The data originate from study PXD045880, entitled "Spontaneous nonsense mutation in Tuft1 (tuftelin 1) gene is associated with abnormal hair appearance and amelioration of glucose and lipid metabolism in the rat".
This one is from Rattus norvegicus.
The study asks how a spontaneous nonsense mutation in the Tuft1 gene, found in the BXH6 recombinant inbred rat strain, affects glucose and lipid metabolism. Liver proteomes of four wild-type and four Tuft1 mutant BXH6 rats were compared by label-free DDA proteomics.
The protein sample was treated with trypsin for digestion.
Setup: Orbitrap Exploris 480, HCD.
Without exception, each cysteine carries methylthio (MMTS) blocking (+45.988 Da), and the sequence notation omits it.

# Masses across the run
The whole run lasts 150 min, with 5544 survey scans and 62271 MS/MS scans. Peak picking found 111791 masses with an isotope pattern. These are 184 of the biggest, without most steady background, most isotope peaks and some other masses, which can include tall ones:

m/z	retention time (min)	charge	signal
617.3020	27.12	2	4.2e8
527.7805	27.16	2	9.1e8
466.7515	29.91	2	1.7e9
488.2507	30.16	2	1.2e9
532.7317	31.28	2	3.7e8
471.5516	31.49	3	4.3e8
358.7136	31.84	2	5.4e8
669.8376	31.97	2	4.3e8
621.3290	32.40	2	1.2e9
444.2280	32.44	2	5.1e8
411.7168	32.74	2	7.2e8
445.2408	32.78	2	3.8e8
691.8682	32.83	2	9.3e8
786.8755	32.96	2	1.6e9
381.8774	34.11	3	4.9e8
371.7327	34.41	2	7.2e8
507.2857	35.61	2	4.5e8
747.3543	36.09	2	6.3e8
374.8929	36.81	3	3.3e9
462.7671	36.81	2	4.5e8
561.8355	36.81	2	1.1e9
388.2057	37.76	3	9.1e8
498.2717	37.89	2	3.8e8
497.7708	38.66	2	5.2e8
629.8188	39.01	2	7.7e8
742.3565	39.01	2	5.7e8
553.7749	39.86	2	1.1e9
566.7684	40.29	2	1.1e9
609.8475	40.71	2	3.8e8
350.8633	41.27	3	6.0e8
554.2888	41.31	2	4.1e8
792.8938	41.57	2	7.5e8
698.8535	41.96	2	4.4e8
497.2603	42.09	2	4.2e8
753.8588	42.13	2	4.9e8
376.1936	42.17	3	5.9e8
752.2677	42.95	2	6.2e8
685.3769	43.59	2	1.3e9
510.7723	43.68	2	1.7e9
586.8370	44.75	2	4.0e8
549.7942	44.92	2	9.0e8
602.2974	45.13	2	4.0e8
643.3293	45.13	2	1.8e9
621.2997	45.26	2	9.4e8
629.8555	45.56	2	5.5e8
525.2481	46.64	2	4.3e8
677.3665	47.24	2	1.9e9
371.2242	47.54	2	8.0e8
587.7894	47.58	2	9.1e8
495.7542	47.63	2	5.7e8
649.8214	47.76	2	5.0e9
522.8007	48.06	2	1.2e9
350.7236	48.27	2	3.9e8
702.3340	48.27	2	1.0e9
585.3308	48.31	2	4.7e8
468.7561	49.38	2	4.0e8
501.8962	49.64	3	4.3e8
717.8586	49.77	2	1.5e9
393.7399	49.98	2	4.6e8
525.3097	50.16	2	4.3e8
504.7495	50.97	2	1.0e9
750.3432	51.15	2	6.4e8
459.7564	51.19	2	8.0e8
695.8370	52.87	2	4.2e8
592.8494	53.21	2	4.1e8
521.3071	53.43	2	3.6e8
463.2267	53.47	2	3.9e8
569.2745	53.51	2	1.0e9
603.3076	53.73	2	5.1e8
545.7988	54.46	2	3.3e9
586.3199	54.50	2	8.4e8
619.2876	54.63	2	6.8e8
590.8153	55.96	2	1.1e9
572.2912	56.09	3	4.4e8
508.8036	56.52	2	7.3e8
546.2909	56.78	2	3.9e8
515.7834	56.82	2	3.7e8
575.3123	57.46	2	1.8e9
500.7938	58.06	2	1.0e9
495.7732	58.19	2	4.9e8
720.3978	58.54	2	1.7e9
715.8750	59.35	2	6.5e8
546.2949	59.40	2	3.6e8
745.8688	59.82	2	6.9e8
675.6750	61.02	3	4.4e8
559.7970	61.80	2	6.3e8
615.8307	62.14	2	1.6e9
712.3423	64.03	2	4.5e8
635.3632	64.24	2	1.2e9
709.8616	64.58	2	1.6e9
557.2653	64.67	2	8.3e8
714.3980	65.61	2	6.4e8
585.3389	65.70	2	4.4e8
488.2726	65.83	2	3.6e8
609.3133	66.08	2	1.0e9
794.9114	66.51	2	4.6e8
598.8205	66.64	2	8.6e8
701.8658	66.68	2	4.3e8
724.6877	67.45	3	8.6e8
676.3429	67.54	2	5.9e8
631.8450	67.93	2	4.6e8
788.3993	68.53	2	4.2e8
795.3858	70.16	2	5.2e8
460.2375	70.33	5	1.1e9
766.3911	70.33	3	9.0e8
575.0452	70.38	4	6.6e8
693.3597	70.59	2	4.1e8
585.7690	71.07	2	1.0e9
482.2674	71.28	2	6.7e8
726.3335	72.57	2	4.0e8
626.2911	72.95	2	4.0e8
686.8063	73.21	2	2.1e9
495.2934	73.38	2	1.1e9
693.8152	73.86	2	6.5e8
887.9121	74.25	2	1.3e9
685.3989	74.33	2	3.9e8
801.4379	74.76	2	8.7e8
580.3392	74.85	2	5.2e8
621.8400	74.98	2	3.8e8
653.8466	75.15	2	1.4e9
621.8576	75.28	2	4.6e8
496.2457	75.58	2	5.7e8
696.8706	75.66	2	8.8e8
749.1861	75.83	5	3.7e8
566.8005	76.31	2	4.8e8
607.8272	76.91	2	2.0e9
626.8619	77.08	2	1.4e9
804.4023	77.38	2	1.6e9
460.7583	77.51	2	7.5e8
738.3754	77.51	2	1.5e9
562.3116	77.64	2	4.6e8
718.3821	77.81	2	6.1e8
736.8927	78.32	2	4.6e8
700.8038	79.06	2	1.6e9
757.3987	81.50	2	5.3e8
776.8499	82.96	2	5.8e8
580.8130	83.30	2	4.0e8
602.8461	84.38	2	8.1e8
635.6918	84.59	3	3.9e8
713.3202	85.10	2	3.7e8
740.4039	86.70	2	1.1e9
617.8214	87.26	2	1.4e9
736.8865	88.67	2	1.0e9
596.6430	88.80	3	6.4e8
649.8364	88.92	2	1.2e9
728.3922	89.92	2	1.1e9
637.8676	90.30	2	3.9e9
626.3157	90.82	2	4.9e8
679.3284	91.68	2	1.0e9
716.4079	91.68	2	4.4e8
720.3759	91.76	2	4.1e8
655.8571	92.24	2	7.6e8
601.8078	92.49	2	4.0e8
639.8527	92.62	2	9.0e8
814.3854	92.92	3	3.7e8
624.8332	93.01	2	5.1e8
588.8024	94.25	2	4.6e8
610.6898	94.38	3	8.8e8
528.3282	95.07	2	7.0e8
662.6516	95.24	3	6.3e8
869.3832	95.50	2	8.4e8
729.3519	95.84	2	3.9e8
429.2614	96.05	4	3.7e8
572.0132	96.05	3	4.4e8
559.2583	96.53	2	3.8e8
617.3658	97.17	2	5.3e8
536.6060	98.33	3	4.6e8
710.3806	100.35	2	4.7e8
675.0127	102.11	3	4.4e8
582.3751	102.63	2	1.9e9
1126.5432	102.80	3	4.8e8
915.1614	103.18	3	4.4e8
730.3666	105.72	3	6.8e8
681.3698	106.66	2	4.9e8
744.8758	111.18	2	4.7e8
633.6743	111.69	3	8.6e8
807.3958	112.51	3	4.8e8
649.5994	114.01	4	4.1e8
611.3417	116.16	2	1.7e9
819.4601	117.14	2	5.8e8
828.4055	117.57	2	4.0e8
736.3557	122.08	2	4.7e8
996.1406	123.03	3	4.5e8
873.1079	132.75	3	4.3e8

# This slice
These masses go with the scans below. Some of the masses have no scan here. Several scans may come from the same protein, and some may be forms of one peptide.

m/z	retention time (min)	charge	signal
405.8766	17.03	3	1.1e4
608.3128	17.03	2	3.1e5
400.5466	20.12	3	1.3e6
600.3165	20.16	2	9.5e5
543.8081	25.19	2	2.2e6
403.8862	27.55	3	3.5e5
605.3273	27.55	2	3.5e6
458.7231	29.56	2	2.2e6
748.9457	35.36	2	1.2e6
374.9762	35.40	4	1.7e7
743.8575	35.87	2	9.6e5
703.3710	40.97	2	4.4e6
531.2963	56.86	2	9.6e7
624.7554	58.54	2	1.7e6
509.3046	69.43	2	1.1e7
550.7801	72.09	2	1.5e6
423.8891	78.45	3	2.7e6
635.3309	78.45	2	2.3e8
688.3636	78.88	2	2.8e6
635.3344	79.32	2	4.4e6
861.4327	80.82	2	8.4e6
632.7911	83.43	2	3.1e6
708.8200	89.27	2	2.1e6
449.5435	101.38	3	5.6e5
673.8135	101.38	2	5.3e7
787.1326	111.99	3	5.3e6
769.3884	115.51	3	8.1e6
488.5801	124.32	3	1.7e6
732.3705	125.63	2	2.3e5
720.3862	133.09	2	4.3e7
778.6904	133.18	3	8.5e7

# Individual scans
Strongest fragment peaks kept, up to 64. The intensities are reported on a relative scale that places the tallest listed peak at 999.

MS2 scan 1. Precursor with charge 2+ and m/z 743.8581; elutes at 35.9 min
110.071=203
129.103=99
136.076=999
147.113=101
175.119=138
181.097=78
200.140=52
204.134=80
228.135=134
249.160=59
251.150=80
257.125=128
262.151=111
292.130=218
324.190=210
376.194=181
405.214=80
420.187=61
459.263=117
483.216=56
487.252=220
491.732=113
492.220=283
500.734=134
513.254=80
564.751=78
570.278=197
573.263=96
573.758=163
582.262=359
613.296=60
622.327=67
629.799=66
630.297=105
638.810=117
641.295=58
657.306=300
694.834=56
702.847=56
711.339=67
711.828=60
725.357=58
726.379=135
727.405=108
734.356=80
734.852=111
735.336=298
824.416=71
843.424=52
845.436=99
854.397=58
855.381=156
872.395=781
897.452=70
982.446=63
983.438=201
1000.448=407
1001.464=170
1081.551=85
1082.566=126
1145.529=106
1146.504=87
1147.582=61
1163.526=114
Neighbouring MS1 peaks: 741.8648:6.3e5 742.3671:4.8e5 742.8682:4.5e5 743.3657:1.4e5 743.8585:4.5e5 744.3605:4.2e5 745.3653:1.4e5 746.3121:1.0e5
Leading candidate: [Gln->pyro-Glu]-QVLYQQSSGHNSR [near certain, 99%]
Peak identities:
110.07	imm. H
136.08	imm. Y
175.12	y1
257.13	int QQ
262.15	y2
292.13	int YQ
324.19	b3
376.19	y3
405.21	int LYQ
420.19	int YQQ
459.26	a4
487.25	b4
491.73	y9-H2O^2
492.22	y9-NH3^2
500.73	y9^2
513.25	y4
570.28	y5
573.26	y10-H2O^2
573.76	y10-NH3^2
582.26	y10^2
629.80	y11-H2O^2
630.30	y11-NH3^2
638.81	y11^2
657.31	y6
725.36	b6-H2O
734.85	p-H2O^2
735.34	p-NH3^2
854.40	y8-H2O
855.38	y8-NH3
872.40	y8
982.45	y9-H2O
983.44	y9-NH3
1000.45	y9
1145.53	y10-H2O
1146.50	y10-NH3
1163.53	y10

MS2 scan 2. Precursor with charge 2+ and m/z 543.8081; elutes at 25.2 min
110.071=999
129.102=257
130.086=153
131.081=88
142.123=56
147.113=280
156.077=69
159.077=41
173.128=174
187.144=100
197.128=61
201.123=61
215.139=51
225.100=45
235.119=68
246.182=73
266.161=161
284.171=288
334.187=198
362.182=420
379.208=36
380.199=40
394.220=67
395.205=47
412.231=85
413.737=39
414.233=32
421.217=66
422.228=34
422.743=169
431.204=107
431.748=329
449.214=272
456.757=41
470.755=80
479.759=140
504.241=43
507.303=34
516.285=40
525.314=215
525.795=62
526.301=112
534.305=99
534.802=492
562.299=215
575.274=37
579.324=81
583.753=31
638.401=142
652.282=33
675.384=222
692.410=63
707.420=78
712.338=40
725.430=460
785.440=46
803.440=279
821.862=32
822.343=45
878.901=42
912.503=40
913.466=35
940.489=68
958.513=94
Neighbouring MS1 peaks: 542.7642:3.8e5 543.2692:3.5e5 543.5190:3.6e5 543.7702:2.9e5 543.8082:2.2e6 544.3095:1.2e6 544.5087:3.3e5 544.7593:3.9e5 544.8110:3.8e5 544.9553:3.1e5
Leading candidate: no reliable match

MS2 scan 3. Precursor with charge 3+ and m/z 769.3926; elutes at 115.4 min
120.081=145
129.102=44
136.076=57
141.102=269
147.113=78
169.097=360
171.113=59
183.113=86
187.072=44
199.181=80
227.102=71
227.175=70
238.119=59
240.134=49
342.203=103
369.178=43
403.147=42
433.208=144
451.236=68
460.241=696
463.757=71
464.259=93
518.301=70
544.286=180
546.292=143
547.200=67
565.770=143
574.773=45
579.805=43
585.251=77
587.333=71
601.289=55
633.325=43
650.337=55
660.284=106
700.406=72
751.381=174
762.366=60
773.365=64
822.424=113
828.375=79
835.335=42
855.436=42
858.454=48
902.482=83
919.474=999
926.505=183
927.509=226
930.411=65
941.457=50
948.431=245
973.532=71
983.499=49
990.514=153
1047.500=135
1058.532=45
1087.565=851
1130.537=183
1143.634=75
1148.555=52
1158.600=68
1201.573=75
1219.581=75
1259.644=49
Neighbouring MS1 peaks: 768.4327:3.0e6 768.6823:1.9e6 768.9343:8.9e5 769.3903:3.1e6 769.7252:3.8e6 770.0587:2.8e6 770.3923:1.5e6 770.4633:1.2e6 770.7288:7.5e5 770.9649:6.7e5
Leading candidate: LGFDISEGEVTAPAPATCQILK [very likely, 90%]
Peak identities:
120.08	imm. F
129.10	y1-H2O
141.10	int AP-CO
147.11	y1
169.10	int AP
171.11	b2
187.07	int EG
199.18	int IL-CO
227.18	int IL
240.13	int APA
403.15	int SEGE
433.21	b4
451.24	y8-H2O^2
460.24	y8^2
518.30	a5
544.29	y10^2
546.29	b5
547.20	int PATCQ
579.81	y11^2
633.33	b6
650.34	y5
660.28	int PATCQI
751.38	y6
762.37	b7
822.42	y7
919.47	y8
948.43	b9
990.51	y9
1047.50	b10
1087.57	y10
1130.54	b11-H2O
1148.56	b11
1158.60	y11
1201.57	b12-H2O
1219.58	b12
1259.64	y12

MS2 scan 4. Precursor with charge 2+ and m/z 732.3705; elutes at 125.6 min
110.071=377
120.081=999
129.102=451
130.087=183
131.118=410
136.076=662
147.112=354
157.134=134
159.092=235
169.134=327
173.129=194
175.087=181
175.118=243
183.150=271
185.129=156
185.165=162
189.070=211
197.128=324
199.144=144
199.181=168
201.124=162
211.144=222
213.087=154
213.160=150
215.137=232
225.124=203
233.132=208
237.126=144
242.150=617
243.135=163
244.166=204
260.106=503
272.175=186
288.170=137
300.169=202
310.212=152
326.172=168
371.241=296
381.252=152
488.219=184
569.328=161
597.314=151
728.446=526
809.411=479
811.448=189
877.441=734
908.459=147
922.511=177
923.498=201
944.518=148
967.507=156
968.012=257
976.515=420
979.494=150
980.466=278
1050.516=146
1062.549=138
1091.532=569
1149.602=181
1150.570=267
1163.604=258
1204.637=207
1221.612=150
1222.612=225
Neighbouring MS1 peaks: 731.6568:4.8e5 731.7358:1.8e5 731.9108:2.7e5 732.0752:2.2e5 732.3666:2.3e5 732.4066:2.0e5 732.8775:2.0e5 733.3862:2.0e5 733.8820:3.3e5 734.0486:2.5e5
Leading candidate: MGALDVCPFIPVR [near certain, 99%]
Peak identities:
120.08	imm. F
175.12	y1
189.07	b2
242.15	int GAL
260.11	b3
310.21	int IPV
371.24	y3
488.22	b5
728.45	y6
877.44	y7
976.52	y8
1091.53	y9
1204.64	y10

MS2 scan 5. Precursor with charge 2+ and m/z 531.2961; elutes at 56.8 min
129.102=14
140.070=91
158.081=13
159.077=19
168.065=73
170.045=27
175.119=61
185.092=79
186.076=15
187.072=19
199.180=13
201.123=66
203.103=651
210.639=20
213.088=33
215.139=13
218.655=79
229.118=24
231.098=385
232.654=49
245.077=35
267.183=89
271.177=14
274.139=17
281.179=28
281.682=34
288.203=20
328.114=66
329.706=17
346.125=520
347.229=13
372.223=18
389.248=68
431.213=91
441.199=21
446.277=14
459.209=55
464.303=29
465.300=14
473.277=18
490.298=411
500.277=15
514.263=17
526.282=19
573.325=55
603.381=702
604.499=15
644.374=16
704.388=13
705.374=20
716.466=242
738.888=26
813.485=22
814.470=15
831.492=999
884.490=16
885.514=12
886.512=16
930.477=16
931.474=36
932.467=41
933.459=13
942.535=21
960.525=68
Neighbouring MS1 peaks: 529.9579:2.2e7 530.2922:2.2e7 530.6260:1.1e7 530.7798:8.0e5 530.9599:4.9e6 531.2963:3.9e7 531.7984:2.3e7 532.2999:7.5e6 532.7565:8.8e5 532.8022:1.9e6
Leading candidate: TEDIITTIR [near certain, 99%]
Peak identities:
175.12	y1
201.12	int DI-CO
203.10	a2
213.09	b2-H2O
215.14	int IT
229.12	int DI
231.10	b2
245.08	int ED
271.18	y2-NH3
288.20	y2
328.11	b3-H2O
346.13	b3
372.22	y3-NH3
389.25	y3
431.21	a4
441.20	b4-H2O
459.21	b4
490.30	y4
603.38	y5
716.47	y6
813.49	y7-H2O
814.47	y7-NH3
831.49	y7

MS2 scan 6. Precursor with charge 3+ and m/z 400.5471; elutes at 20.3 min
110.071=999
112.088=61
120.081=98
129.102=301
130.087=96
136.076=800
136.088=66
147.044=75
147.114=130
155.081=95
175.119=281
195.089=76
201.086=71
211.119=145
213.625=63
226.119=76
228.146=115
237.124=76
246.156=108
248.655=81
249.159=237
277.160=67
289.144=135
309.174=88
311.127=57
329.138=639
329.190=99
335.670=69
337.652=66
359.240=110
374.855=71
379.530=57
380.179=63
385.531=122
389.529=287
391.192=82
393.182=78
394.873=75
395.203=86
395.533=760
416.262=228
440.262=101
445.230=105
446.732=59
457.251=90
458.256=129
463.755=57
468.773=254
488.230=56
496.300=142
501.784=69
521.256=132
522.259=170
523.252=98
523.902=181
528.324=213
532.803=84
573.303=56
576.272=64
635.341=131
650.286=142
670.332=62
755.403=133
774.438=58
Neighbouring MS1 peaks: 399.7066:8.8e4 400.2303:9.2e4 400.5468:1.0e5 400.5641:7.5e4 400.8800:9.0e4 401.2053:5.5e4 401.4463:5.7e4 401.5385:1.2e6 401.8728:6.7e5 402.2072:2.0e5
Leading candidate: HGIHMQHIAR [near certain, 99%]
Peak identities:
110.07	imm. H
112.09	imm. R-NH3
175.12	y1
195.09	b2
228.15	y2-H2O
246.16	y2
248.66	y4^2
359.24	y3
394.87	p-NH3^3
445.23	b4
446.73	y7^2
496.30	y4
576.27	b5
755.40	y6

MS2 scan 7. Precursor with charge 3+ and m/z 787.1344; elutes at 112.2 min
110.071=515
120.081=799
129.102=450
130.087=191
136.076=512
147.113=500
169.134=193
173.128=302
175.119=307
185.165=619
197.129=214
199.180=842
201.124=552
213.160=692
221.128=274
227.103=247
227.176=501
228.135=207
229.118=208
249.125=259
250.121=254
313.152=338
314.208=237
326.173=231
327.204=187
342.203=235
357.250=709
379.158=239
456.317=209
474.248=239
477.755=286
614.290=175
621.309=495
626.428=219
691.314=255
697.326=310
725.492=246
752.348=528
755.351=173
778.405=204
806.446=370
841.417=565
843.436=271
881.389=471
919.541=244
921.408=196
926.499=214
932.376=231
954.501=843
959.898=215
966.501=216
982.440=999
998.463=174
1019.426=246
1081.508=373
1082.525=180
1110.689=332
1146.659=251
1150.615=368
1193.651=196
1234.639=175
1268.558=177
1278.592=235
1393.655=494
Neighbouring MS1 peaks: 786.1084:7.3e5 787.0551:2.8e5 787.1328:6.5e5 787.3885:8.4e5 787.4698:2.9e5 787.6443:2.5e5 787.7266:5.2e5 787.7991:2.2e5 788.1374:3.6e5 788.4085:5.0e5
Leading candidate: REAQELNLPVVGSQLVGLVPLK [very likely, 90%]
Peak identities:
129.10	y1-H2O
130.09	y1-NH3
147.11	y1
357.25	y3
456.32	y4
477.76	b8^2
614.29	b5
626.43	y6
725.49	y7
841.42	b7
954.50	b8
1110.69	y11
1150.62	b10

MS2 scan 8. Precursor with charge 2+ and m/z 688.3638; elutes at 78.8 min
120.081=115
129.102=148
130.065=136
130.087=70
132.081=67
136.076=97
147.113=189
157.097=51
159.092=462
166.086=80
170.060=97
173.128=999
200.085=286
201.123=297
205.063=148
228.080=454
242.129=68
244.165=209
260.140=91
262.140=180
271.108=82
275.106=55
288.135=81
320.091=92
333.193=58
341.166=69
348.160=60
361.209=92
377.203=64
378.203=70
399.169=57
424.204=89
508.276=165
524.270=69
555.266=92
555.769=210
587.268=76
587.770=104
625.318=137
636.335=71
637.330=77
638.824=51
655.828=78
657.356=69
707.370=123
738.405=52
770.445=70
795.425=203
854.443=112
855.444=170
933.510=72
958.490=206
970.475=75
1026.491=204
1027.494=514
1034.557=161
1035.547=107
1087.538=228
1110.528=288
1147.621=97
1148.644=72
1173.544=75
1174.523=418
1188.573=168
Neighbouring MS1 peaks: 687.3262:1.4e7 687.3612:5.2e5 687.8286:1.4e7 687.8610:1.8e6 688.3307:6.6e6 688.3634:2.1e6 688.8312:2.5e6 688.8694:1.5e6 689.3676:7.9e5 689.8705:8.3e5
Leading candidate: VGEFFNHVIWK [very likely, 90%]
Peak identities:
120.08	imm. F
129.10	a2
130.09	y1-NH3
147.11	y1
157.10	b2
159.09	imm. W
333.19	y2
638.82	y10^2
1026.49	b9-NH3
Further peaks fit a co-eluting peptide: WTEYGLTFTEK (2+), giving b2 288.14, y3 377.20, y4 524.27, y5 625.32, y6 738.41, y7 795.43, y8 958.49, y9 1087.54, y10 1188.57

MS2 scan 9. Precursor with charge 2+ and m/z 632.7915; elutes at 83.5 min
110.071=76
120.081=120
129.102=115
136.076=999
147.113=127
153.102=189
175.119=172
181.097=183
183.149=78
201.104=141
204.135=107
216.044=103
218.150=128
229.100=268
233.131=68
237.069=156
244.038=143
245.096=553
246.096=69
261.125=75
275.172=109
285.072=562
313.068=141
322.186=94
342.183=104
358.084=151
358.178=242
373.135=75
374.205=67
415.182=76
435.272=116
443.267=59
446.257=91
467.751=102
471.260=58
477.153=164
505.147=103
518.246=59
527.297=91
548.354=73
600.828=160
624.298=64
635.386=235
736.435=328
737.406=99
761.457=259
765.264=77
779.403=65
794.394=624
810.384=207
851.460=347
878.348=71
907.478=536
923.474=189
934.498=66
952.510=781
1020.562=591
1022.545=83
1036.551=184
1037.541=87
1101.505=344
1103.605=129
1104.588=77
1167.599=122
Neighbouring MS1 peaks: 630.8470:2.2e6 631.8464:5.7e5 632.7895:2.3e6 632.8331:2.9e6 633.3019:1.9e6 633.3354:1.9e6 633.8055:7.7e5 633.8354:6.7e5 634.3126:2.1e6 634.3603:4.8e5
Leading candidate: YCTDTSIIFR [near certain, 99%]
Peak identities:
120.08	imm. F
136.08	imm. Y
175.12	y1
285.07	a2
313.07	b2
322.19	y2
435.27	y3
467.75	y8-H2O^2
548.35	y4
635.39	y5
736.44	y6
851.46	y7
934.50	y8-H2O
952.51	y8
1101.51	y9

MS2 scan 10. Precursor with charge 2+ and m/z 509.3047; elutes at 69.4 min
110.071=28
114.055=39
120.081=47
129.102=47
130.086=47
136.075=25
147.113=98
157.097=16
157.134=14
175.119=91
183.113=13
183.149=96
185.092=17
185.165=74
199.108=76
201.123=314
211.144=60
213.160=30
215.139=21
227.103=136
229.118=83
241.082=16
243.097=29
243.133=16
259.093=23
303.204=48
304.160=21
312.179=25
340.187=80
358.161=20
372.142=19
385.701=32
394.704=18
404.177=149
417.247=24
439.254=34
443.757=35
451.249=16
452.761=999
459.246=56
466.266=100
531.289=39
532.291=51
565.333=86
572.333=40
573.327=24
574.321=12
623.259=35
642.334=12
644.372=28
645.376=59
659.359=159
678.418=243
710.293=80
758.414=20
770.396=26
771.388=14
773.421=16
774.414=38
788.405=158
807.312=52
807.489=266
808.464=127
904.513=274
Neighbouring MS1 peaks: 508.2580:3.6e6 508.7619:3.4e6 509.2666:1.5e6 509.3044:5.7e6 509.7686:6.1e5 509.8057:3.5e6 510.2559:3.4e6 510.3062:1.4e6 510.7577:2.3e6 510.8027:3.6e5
Leading candidate: LPELVYGVK [near certain, 99%]
Peak identities:
129.10	y1-H2O
130.09	y1-NH3
136.08	imm. Y
147.11	y1
157.10	int GV
183.15	a2
185.17	int LV-CO
199.11	int PE-CO
211.14	b2
213.16	int LV
215.14	int EL-CO
227.10	int PE
243.13	int EL
303.20	y3
340.19	b3
439.25	int PELV
443.76	y8-H2O^2
452.76	y8^2
466.27	y4
565.33	y5
678.42	y6
904.51	y8

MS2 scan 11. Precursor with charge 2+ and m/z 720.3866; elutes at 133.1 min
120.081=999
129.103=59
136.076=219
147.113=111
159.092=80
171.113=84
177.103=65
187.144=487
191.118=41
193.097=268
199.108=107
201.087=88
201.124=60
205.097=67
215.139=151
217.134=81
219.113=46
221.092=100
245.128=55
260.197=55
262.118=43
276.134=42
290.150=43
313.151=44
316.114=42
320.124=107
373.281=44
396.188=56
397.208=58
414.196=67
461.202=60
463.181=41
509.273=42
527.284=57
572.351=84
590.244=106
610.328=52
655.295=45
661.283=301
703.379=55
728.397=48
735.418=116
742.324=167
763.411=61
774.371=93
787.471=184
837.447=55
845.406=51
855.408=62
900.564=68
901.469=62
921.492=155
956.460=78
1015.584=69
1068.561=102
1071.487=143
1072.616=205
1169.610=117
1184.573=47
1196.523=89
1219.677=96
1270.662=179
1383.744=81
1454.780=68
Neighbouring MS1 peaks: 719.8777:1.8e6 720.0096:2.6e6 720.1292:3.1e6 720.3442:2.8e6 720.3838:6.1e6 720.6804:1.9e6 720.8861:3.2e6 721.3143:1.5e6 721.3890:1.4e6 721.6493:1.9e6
Leading candidate: GYFGDIWDIILK [near certain, 99%]
Peak identities:
120.08	imm. F
129.10	y1-H2O
136.08	imm. Y
147.11	y1
159.09	imm. W
193.10	a2
221.09	b2
260.20	y2
320.12	int FGD
373.28	y3
787.47	y6
900.56	y7
1015.58	y8
1219.68	y10

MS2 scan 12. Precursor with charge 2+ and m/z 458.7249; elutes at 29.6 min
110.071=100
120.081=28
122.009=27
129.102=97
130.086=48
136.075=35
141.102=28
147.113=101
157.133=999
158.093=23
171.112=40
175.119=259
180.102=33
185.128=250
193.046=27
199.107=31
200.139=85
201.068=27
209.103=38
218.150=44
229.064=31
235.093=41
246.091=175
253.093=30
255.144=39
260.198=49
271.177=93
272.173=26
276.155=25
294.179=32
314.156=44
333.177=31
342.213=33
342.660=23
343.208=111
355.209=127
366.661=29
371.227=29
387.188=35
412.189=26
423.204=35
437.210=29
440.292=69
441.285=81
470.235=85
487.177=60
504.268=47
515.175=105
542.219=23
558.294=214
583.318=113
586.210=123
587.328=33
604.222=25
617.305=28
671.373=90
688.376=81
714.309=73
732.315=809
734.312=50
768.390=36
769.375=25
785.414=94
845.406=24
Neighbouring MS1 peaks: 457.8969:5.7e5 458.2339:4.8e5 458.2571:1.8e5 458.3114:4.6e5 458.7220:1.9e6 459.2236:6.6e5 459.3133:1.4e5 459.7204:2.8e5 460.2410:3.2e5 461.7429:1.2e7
Leading candidate: AICLDHAK [near certain, 99%]
Peak identities:
110.07	imm. H
129.10	y1-H2O
130.09	y1-NH3
147.11	y1
157.13	a2
185.13	b2
200.14	y2-H2O
209.10	int HA
218.15	y2
253.09	int DH
355.21	y3
366.66	y6^2
423.20	y7^2
437.21	int LDHA
470.24	y4
515.18	int CLDH
583.32	y5
714.31	y6-H2O
732.32	y6
845.41	y7

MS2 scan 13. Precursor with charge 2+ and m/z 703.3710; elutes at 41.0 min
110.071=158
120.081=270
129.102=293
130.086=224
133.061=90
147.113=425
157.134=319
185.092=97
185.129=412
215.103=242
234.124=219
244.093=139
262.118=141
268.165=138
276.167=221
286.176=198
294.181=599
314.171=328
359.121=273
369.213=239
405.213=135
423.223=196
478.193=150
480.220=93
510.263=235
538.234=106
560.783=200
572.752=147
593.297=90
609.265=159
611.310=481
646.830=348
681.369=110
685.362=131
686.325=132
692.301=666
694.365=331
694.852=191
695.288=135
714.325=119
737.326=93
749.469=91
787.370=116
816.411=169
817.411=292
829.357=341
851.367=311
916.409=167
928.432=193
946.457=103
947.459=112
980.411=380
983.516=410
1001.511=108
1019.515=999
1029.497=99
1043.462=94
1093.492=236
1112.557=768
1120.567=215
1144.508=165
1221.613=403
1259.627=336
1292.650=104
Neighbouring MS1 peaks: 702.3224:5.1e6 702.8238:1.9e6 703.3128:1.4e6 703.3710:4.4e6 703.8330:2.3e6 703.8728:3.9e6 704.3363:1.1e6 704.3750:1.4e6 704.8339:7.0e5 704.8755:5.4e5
Leading candidate: LATTPERVDEFK [near certain, 99%]
Peak identities:
120.08	imm. F
129.10	y1-H2O
130.09	y1-NH3
147.11	y1
157.13	a2
185.13	b2
215.10	int VD
268.17	b3-H2O
286.18	b3
294.18	y2
369.21	b4-H2O
405.21	y3-H2O
423.22	y3
510.26	y8^2
560.78	y9^2
611.31	y10^2
646.83	y11^2
694.37	p-H2O^2
694.85	p-NH3^2
983.52	b9
1001.51	y8-H2O
1019.52	y8
1112.56	b10
1120.57	y9
1221.61	y10
1259.63	b11
1292.65	y11

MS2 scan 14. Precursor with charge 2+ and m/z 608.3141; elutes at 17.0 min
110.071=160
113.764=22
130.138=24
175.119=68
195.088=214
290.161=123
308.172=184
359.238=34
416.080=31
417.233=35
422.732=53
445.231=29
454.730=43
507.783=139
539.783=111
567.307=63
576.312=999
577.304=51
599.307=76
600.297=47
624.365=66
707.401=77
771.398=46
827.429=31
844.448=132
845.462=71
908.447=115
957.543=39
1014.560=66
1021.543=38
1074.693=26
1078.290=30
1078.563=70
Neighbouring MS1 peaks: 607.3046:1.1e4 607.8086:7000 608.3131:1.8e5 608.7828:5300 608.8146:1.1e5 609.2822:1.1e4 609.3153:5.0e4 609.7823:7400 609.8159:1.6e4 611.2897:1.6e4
Against scan 6, this peptide measures about 15.99 Da heavier. Shared peaks include that scan's b2, b4, y1 and y3. Moved by the same mass, divided by the ion's charge: that scan's y6 to 771.40, y7^2 to 454.73.
Leading candidate: HGIHM[Oxidation]QHIAR [near certain, 99%]
Peak identities:
110.07	imm. H
175.12	y1
195.09	b2
290.16	b3-H2O
308.17	b3
359.24	y3
417.23	a4
422.73	y7-CH4SO^2
445.23	b4
454.73	y7^2
507.78	y9-CH4SO^2
539.78	y9^2
576.31	p-CH4SO^2
599.31	p-H2O^2
624.37	y5
771.40	y6
908.45	y7
957.54	y8-CH4SO
1014.56	y9-CH4SO
1021.54	y8
1078.56	y9

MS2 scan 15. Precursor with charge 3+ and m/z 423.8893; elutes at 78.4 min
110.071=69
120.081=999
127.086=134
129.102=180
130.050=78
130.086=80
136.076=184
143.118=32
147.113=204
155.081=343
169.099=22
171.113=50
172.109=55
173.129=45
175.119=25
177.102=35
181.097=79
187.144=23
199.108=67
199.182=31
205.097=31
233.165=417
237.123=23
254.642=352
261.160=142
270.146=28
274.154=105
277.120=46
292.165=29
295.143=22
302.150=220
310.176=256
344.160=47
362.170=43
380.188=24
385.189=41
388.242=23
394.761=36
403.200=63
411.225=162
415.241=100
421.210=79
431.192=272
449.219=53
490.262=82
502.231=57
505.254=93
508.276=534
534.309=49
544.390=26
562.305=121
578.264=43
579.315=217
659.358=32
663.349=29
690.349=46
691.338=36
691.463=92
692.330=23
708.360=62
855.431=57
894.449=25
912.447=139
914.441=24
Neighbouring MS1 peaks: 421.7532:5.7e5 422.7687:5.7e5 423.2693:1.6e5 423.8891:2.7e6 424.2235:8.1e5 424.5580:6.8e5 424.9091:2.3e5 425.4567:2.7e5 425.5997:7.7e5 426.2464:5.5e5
Leading candidate: FLPGFEAPTYK [near certain, 99%]
Peak identities:
120.08	imm. F
127.09	int PG-CO
129.10	y1-H2O
130.09	y1-NH3
136.08	imm. Y
147.11	y1
155.08	int PG
169.10	int AP
171.11	int PT-CO
177.10	int GF-CO
181.10	int PT-H2O
199.11	int PT
205.10	int GF
233.17	a2
254.64	y4^2
261.16	b2
270.15	int APT
277.12	int FE
292.17	y2-H2O
302.15	int PGF
310.18	y2
344.16	int PTY-H2O
362.17	int PTY
411.23	y3
415.24	b4
431.19	int PGFE
490.26	y4-H2O
502.23	int PGFEA
505.25	y9^2
508.28	y4
534.31	a5
562.31	b5
579.32	y5
663.35	a6
690.35	y6-H2O
691.34	b6
708.36	y6
855.43	y7
894.45	y8-H2O
912.45	y8

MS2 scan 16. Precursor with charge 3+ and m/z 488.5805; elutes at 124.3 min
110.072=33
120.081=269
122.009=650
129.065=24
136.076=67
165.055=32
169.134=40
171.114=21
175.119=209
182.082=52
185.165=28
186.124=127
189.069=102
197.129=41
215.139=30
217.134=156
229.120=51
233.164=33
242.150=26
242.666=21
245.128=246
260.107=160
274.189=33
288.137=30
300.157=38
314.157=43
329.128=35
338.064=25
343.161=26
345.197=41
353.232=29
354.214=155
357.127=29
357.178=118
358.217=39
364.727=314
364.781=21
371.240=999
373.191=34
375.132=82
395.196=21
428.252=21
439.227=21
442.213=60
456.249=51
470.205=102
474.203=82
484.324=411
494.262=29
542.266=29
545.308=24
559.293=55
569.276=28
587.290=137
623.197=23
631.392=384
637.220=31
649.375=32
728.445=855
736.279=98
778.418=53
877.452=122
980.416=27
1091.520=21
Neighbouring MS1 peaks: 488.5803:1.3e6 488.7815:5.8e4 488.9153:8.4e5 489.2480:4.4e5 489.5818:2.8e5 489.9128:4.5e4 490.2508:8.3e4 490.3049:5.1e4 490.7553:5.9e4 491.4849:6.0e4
The same neutral mass as scan 4, in a different charge state. The peaks in common include that scan's b2, b3, y1, y3, y6 and y7.
Leading candidate: MGALDVCPFIPVR [near certain, 99%]
Peak identities:
120.08	imm. F
129.07	int GA
169.13	int PV-CO
175.12	y1
186.12	y3^2
189.07	b2
197.13	int PV
217.13	int PF-CO
229.12	int LD
242.15	int GAL
242.67	y4^2
245.13	int PF
260.11	b3
274.19	y2
300.16	int ALD
345.20	a4
353.23	y3-H2O
354.21	y3-NH3
357.18	int GALD
364.73	y6^2
371.24	y3
373.19	b4
439.23	y7^2
470.21	b5-H2O
484.32	y4
559.29	a6
569.28	b6-H2O
587.29	b6
631.39	y5
728.45	y6
736.28	b7
877.45	y7
980.42	b9

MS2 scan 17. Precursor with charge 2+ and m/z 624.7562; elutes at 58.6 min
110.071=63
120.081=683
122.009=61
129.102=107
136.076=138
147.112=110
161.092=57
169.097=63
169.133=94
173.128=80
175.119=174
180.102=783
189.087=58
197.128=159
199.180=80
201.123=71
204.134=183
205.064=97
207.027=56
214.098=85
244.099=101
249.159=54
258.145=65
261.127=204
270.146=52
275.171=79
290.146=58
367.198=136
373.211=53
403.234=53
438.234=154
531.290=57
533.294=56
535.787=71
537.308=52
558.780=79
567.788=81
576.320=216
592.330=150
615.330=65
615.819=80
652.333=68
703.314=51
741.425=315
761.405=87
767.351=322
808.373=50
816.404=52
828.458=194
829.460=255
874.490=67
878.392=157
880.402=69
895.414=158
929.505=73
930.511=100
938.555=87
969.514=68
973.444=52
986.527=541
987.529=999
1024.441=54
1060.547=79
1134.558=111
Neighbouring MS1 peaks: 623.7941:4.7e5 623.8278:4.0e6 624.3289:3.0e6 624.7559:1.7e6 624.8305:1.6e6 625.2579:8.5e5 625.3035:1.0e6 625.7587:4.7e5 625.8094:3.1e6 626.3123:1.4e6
Leading candidate: CGFQDDVAYGK [near certain, 99%]
Peak identities:
120.08	imm. F
122.01	a1
129.10	y1-H2O
136.08	imm. Y
147.11	y1
204.13	y2
207.03	b2
367.20	y3
438.23	y4
537.31	y5
652.33	y6
767.35	y7
878.39	y8-NH3
895.41	y8
Further peaks fit a co-eluting peptide: IM[Oxidation]GTSPLQIDR (2+), giving y1 175.12, b2 261.13, y2 290.15, y4 531.29, y6 741.43, y7 828.46, y8 929.51, y9 986.53

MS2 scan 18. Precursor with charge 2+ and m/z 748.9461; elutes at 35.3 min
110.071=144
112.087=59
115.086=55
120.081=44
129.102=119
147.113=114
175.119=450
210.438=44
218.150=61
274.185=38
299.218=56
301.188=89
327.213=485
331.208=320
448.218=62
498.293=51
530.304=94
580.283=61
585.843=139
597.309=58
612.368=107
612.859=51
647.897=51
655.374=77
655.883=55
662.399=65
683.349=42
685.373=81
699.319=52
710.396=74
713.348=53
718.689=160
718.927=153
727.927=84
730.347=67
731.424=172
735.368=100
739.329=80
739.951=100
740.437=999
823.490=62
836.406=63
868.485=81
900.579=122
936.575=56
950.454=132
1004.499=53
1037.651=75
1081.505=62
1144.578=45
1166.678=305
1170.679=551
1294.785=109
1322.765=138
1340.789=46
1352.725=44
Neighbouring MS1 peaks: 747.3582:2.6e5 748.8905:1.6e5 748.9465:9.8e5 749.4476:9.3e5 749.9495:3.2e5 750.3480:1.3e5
Leading candidate: GLRPHLLIHEGVR [near certain, 99%]
Peak identities:
110.07	imm. H
112.09	imm. R-NH3
175.12	y1
274.19	y2
299.22	a3
327.21	b3
331.21	y3
580.28	y5-NH3
585.84	y10^2
597.31	y5
655.37	y11-NH3^2
710.40	y6
739.95	p-H2O^2
740.44	p-NH3^2
823.49	y7
900.58	b8
936.58	y8
1037.65	b9
1166.68	b10
1170.68	y10
1322.77	b12

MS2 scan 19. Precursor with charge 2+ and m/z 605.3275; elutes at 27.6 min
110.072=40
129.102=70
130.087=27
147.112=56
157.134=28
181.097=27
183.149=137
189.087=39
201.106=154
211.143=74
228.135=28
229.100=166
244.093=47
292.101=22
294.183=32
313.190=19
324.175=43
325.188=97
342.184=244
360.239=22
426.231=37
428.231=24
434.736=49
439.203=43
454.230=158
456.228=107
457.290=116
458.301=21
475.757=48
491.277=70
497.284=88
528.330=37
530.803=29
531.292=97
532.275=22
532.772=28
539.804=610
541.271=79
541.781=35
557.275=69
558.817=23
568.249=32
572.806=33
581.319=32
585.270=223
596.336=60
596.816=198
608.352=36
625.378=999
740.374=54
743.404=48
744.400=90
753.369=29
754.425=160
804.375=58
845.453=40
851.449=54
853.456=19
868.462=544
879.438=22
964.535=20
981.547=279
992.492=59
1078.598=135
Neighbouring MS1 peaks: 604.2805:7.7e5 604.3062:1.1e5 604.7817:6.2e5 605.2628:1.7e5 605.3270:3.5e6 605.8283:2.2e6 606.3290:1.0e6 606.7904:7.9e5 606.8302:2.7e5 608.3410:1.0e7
Leading candidate: MPINEPAPGRK [near certain, 99%]
Peak identities:
129.10	y1-H2O
130.09	y1-NH3
147.11	y1
183.15	int PI-CO
201.11	a2
211.14	int PI
228.14	int IN
229.10	b2
244.09	int NE
313.19	y6^2
324.18	b3-H2O
325.19	int PIN
342.18	b3
360.24	y3
428.23	a4
434.74	y8^2
439.20	b4-NH3
454.23	int PINE
456.23	b4
457.29	y4
491.28	y9^2
528.33	y5
530.80	y10-H2O^2
531.29	y10-NH3^2
532.28	b10^2
532.77	b10^2 isotope
539.80	y10^2
557.28	a5
568.25	b5-NH3
585.27	b5
596.82	p-NH3^2
608.35	y6-NH3
625.38	y6
753.37	b7
754.43	y7
868.46	y8
981.55	y9
1078.60	y10

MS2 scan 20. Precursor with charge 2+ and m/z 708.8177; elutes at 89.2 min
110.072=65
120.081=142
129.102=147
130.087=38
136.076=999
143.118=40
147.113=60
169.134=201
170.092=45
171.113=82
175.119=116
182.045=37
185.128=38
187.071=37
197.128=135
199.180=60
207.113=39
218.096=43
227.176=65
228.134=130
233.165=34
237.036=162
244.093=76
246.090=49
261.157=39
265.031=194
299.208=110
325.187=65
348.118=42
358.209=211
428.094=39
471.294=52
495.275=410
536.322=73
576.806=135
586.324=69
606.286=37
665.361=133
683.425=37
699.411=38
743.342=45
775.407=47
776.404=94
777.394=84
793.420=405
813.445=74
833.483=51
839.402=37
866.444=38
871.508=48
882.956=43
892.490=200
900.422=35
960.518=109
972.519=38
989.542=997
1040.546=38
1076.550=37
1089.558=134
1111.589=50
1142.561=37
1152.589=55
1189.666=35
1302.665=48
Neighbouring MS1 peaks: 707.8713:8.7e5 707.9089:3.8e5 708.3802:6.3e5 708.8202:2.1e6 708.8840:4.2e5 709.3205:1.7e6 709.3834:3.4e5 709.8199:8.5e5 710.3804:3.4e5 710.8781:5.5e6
Leading candidate: DCYPVQETFIR [near certain, 99%]
Peak identities:
120.08	imm. F
136.08	imm. Y
169.13	int PV-CO
175.12	y1
197.13	int PV
237.04	a2
265.03	b2
325.19	int PVQ
428.09	b3
495.28	y8^2
536.32	y4
576.81	y9^2
665.36	y5
775.41	y6-H2O
793.42	y6
892.49	y7
972.52	y8-NH3
989.54	y8
Further peaks fit a co-eluting peptide: LGGVEFNIDLPNK (2+), giving y1 147.11, b2 171.11, b3 228.13, y2 261.16, y3 358.21, y4 471.29, y5 586.32, y7 813.45, y8 960.52, y9 1089.56, y12 1302.67

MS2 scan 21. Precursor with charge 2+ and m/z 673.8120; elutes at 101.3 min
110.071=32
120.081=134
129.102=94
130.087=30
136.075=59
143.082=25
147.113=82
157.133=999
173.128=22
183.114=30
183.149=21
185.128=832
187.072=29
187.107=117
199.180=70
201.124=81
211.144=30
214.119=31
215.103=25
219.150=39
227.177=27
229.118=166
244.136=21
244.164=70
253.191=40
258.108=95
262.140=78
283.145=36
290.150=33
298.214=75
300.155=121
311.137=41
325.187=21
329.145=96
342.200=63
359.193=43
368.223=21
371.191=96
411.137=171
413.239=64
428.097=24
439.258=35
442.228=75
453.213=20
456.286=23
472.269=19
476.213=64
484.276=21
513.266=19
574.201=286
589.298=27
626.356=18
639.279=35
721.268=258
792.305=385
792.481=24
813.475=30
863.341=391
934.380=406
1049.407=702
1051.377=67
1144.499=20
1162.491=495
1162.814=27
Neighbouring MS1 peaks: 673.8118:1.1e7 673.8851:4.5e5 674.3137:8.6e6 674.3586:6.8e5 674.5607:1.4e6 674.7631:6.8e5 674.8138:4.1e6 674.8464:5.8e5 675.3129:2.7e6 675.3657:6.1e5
Leading candidate: ALLDAAAFYCDK [near certain, 99%]
Peak identities:
120.08	imm. F
129.10	y1-H2O
130.09	y1-NH3
136.08	imm. Y
143.08	int AA
147.11	y1
157.13	a2
185.13	b2
187.07	int DA
199.18	int LL-CO
201.12	int LD-CO
214.12	int AAA
227.18	int LL
229.12	int LD
258.11	int DAA
262.14	y2
283.15	int FY-CO
290.15	int AAF
298.21	b3
300.16	int LDA
311.14	int FY
329.15	int DAAA
342.20	int LLD
371.19	int LDAA
411.14	y3
413.24	b4
428.10	int YCD
453.21	int AAFY
484.28	b5
574.20	y4
626.36	b7
721.27	y5
792.31	y6
863.34	y7
934.38	y8
1049.41	y9
1162.49	y10

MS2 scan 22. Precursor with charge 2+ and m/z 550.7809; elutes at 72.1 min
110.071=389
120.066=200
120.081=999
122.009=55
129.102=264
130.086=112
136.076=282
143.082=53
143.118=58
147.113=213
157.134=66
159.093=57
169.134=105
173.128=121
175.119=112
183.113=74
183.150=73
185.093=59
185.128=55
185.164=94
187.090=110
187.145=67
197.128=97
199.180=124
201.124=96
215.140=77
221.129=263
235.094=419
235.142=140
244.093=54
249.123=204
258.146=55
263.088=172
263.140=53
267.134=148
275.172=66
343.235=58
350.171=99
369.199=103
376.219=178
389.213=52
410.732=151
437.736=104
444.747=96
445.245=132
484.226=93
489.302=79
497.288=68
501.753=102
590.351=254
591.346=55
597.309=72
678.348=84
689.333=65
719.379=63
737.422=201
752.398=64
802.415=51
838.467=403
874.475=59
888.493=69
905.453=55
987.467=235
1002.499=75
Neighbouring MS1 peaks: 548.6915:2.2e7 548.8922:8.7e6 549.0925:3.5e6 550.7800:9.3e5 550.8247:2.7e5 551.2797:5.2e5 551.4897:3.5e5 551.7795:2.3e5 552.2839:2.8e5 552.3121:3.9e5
Leading candidate: LCTFTITQK [near certain, 99%]
Peak identities:
120.08	imm. F
129.10	y1-H2O
130.09	y1-NH3
147.11	y1
187.15	int TI-CO
197.13	int TI-H2O
215.14	int TI
221.13	int TF-CO
235.09	a2
249.12	int TF
258.15	y2-NH3
263.09	b2
275.17	y2
350.17	int TFT
376.22	y3
410.73	y7-H2O^2
489.30	y4
590.35	y5
737.42	y6
838.47	y7
987.47	y8

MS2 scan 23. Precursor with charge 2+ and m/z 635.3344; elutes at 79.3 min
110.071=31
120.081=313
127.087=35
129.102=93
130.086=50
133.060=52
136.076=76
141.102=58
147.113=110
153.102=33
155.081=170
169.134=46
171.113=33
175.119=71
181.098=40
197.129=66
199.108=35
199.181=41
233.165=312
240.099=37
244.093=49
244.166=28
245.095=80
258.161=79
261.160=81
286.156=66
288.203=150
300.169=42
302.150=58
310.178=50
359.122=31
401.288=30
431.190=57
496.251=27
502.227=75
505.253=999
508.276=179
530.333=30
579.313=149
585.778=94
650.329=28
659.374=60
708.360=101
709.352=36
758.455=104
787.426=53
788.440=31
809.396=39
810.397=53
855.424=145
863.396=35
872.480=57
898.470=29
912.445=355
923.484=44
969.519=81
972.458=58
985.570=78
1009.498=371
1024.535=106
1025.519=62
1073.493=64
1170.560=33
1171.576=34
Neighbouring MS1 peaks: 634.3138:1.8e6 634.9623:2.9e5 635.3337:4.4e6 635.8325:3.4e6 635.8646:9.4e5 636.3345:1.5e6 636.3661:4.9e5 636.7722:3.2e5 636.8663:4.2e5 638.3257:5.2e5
The same neutral mass as scan 15, in a different charge state. The peaks in common include that scan's y1, y2, y4, y5, y6, y7, y8 and y9^2.
Leading candidate: FLPGFEAPTYK [near certain, 99%]
Peak identities:
120.08	imm. F
127.09	int PG-CO
129.10	y1-H2O
130.09	y1-NH3
136.08	imm. Y
147.11	y1
155.08	int PG
171.11	int PT-CO
181.10	int PT-H2O
199.11	int PT
233.17	a2
261.16	b2
302.15	int PGF
310.18	y2
431.19	int PGFE
496.25	y9-H2O^2
502.23	int PGFEA
505.25	y9^2
508.28	y4
579.31	y5
708.36	y6
855.42	y7
912.45	y8
1009.50	y9

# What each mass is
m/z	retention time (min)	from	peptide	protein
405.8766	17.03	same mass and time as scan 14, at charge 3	HGIHM[Oxidation]QHIAR	Acp1
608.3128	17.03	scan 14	HGIHM[Oxidation]QHIAR	Acp1
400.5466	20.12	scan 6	HGIHMQHIAR	Acp1
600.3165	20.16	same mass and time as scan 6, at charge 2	HGIHMQHIAR	Acp1
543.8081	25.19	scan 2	unknown	-
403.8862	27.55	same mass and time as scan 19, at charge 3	MPINEPAPGRK	Hpd
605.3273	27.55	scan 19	MPINEPAPGRK	Hpd
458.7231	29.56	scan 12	AICLDHAK	Usp9x
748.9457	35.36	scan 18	GLRPHLLIHEGVR	Lhpp
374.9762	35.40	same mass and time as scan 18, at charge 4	GLRPHLLIHEGVR	Lhpp
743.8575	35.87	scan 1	[Gln->pyro-Glu]-QVLYQQSSGHNSR	Epdr1
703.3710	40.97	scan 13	LATTPERVDEFK	Dmgdh
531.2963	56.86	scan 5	TEDIITTIR	Hpd
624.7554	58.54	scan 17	CGFQDDVAYGK	Myo1d
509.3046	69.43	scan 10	LPELVYGVK	Irgm
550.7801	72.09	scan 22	LCTFTITQK	Ubr4
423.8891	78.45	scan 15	FLPGFEAPTYK	Hpd
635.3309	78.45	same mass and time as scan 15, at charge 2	FLPGFEAPTYK	Hpd
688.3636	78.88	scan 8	VGEFFNHVIWK	Sacm1l
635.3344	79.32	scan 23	FLPGFEAPTYK	Hpd
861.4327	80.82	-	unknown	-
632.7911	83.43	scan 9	YCTDTSIIFR	Pepd
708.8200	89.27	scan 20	DCYPVQETFIR	Epdr1
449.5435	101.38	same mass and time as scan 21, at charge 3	ALLDAAAFYCDK	Ftcd
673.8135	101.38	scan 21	ALLDAAAFYCDK	Ftcd
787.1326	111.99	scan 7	REAQELNLPVVGSQLVGLVPLK	Ftcd
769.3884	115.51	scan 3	LGFDISEGEVTAPAPATCQILK	Lhpp
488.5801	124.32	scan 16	MGALDVCPFIPVR	Ftcd
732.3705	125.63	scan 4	MGALDVCPFIPVR	Ftcd
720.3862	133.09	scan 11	GYFGDIWDIILK	Faah
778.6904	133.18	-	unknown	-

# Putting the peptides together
- Scans 1 and 20: 2 peptides of Mammalian ependymin-related protein 1 (Epdr1, Q5XII0). These scans cover residues 52-64 and 171-181 of its 224 residues.
- Scans 3 and 18: 2 peptides of Phospholysine phosphohistidine inorganic pyrophosphate phosphatase (Lhpp, Q5I0D5). These scans cover residues 71-92 and 95-107 of its 270 residues.
- Scans 4, 7, 16 and 21: 3 peptides of Formimidoyltransferase-cyclodeaminase (Ftcd, O88618). These scans cover residues 85-97 and 255-288 of its 541 residues.
- Scans 5, 15, 19 and 23: 3 peptides of 4-hydroxyphenylpyruvate dioxygenase (Hpd, P32755). These scans cover residues 156-166, 238-248 and 271-279 of its 393 residues.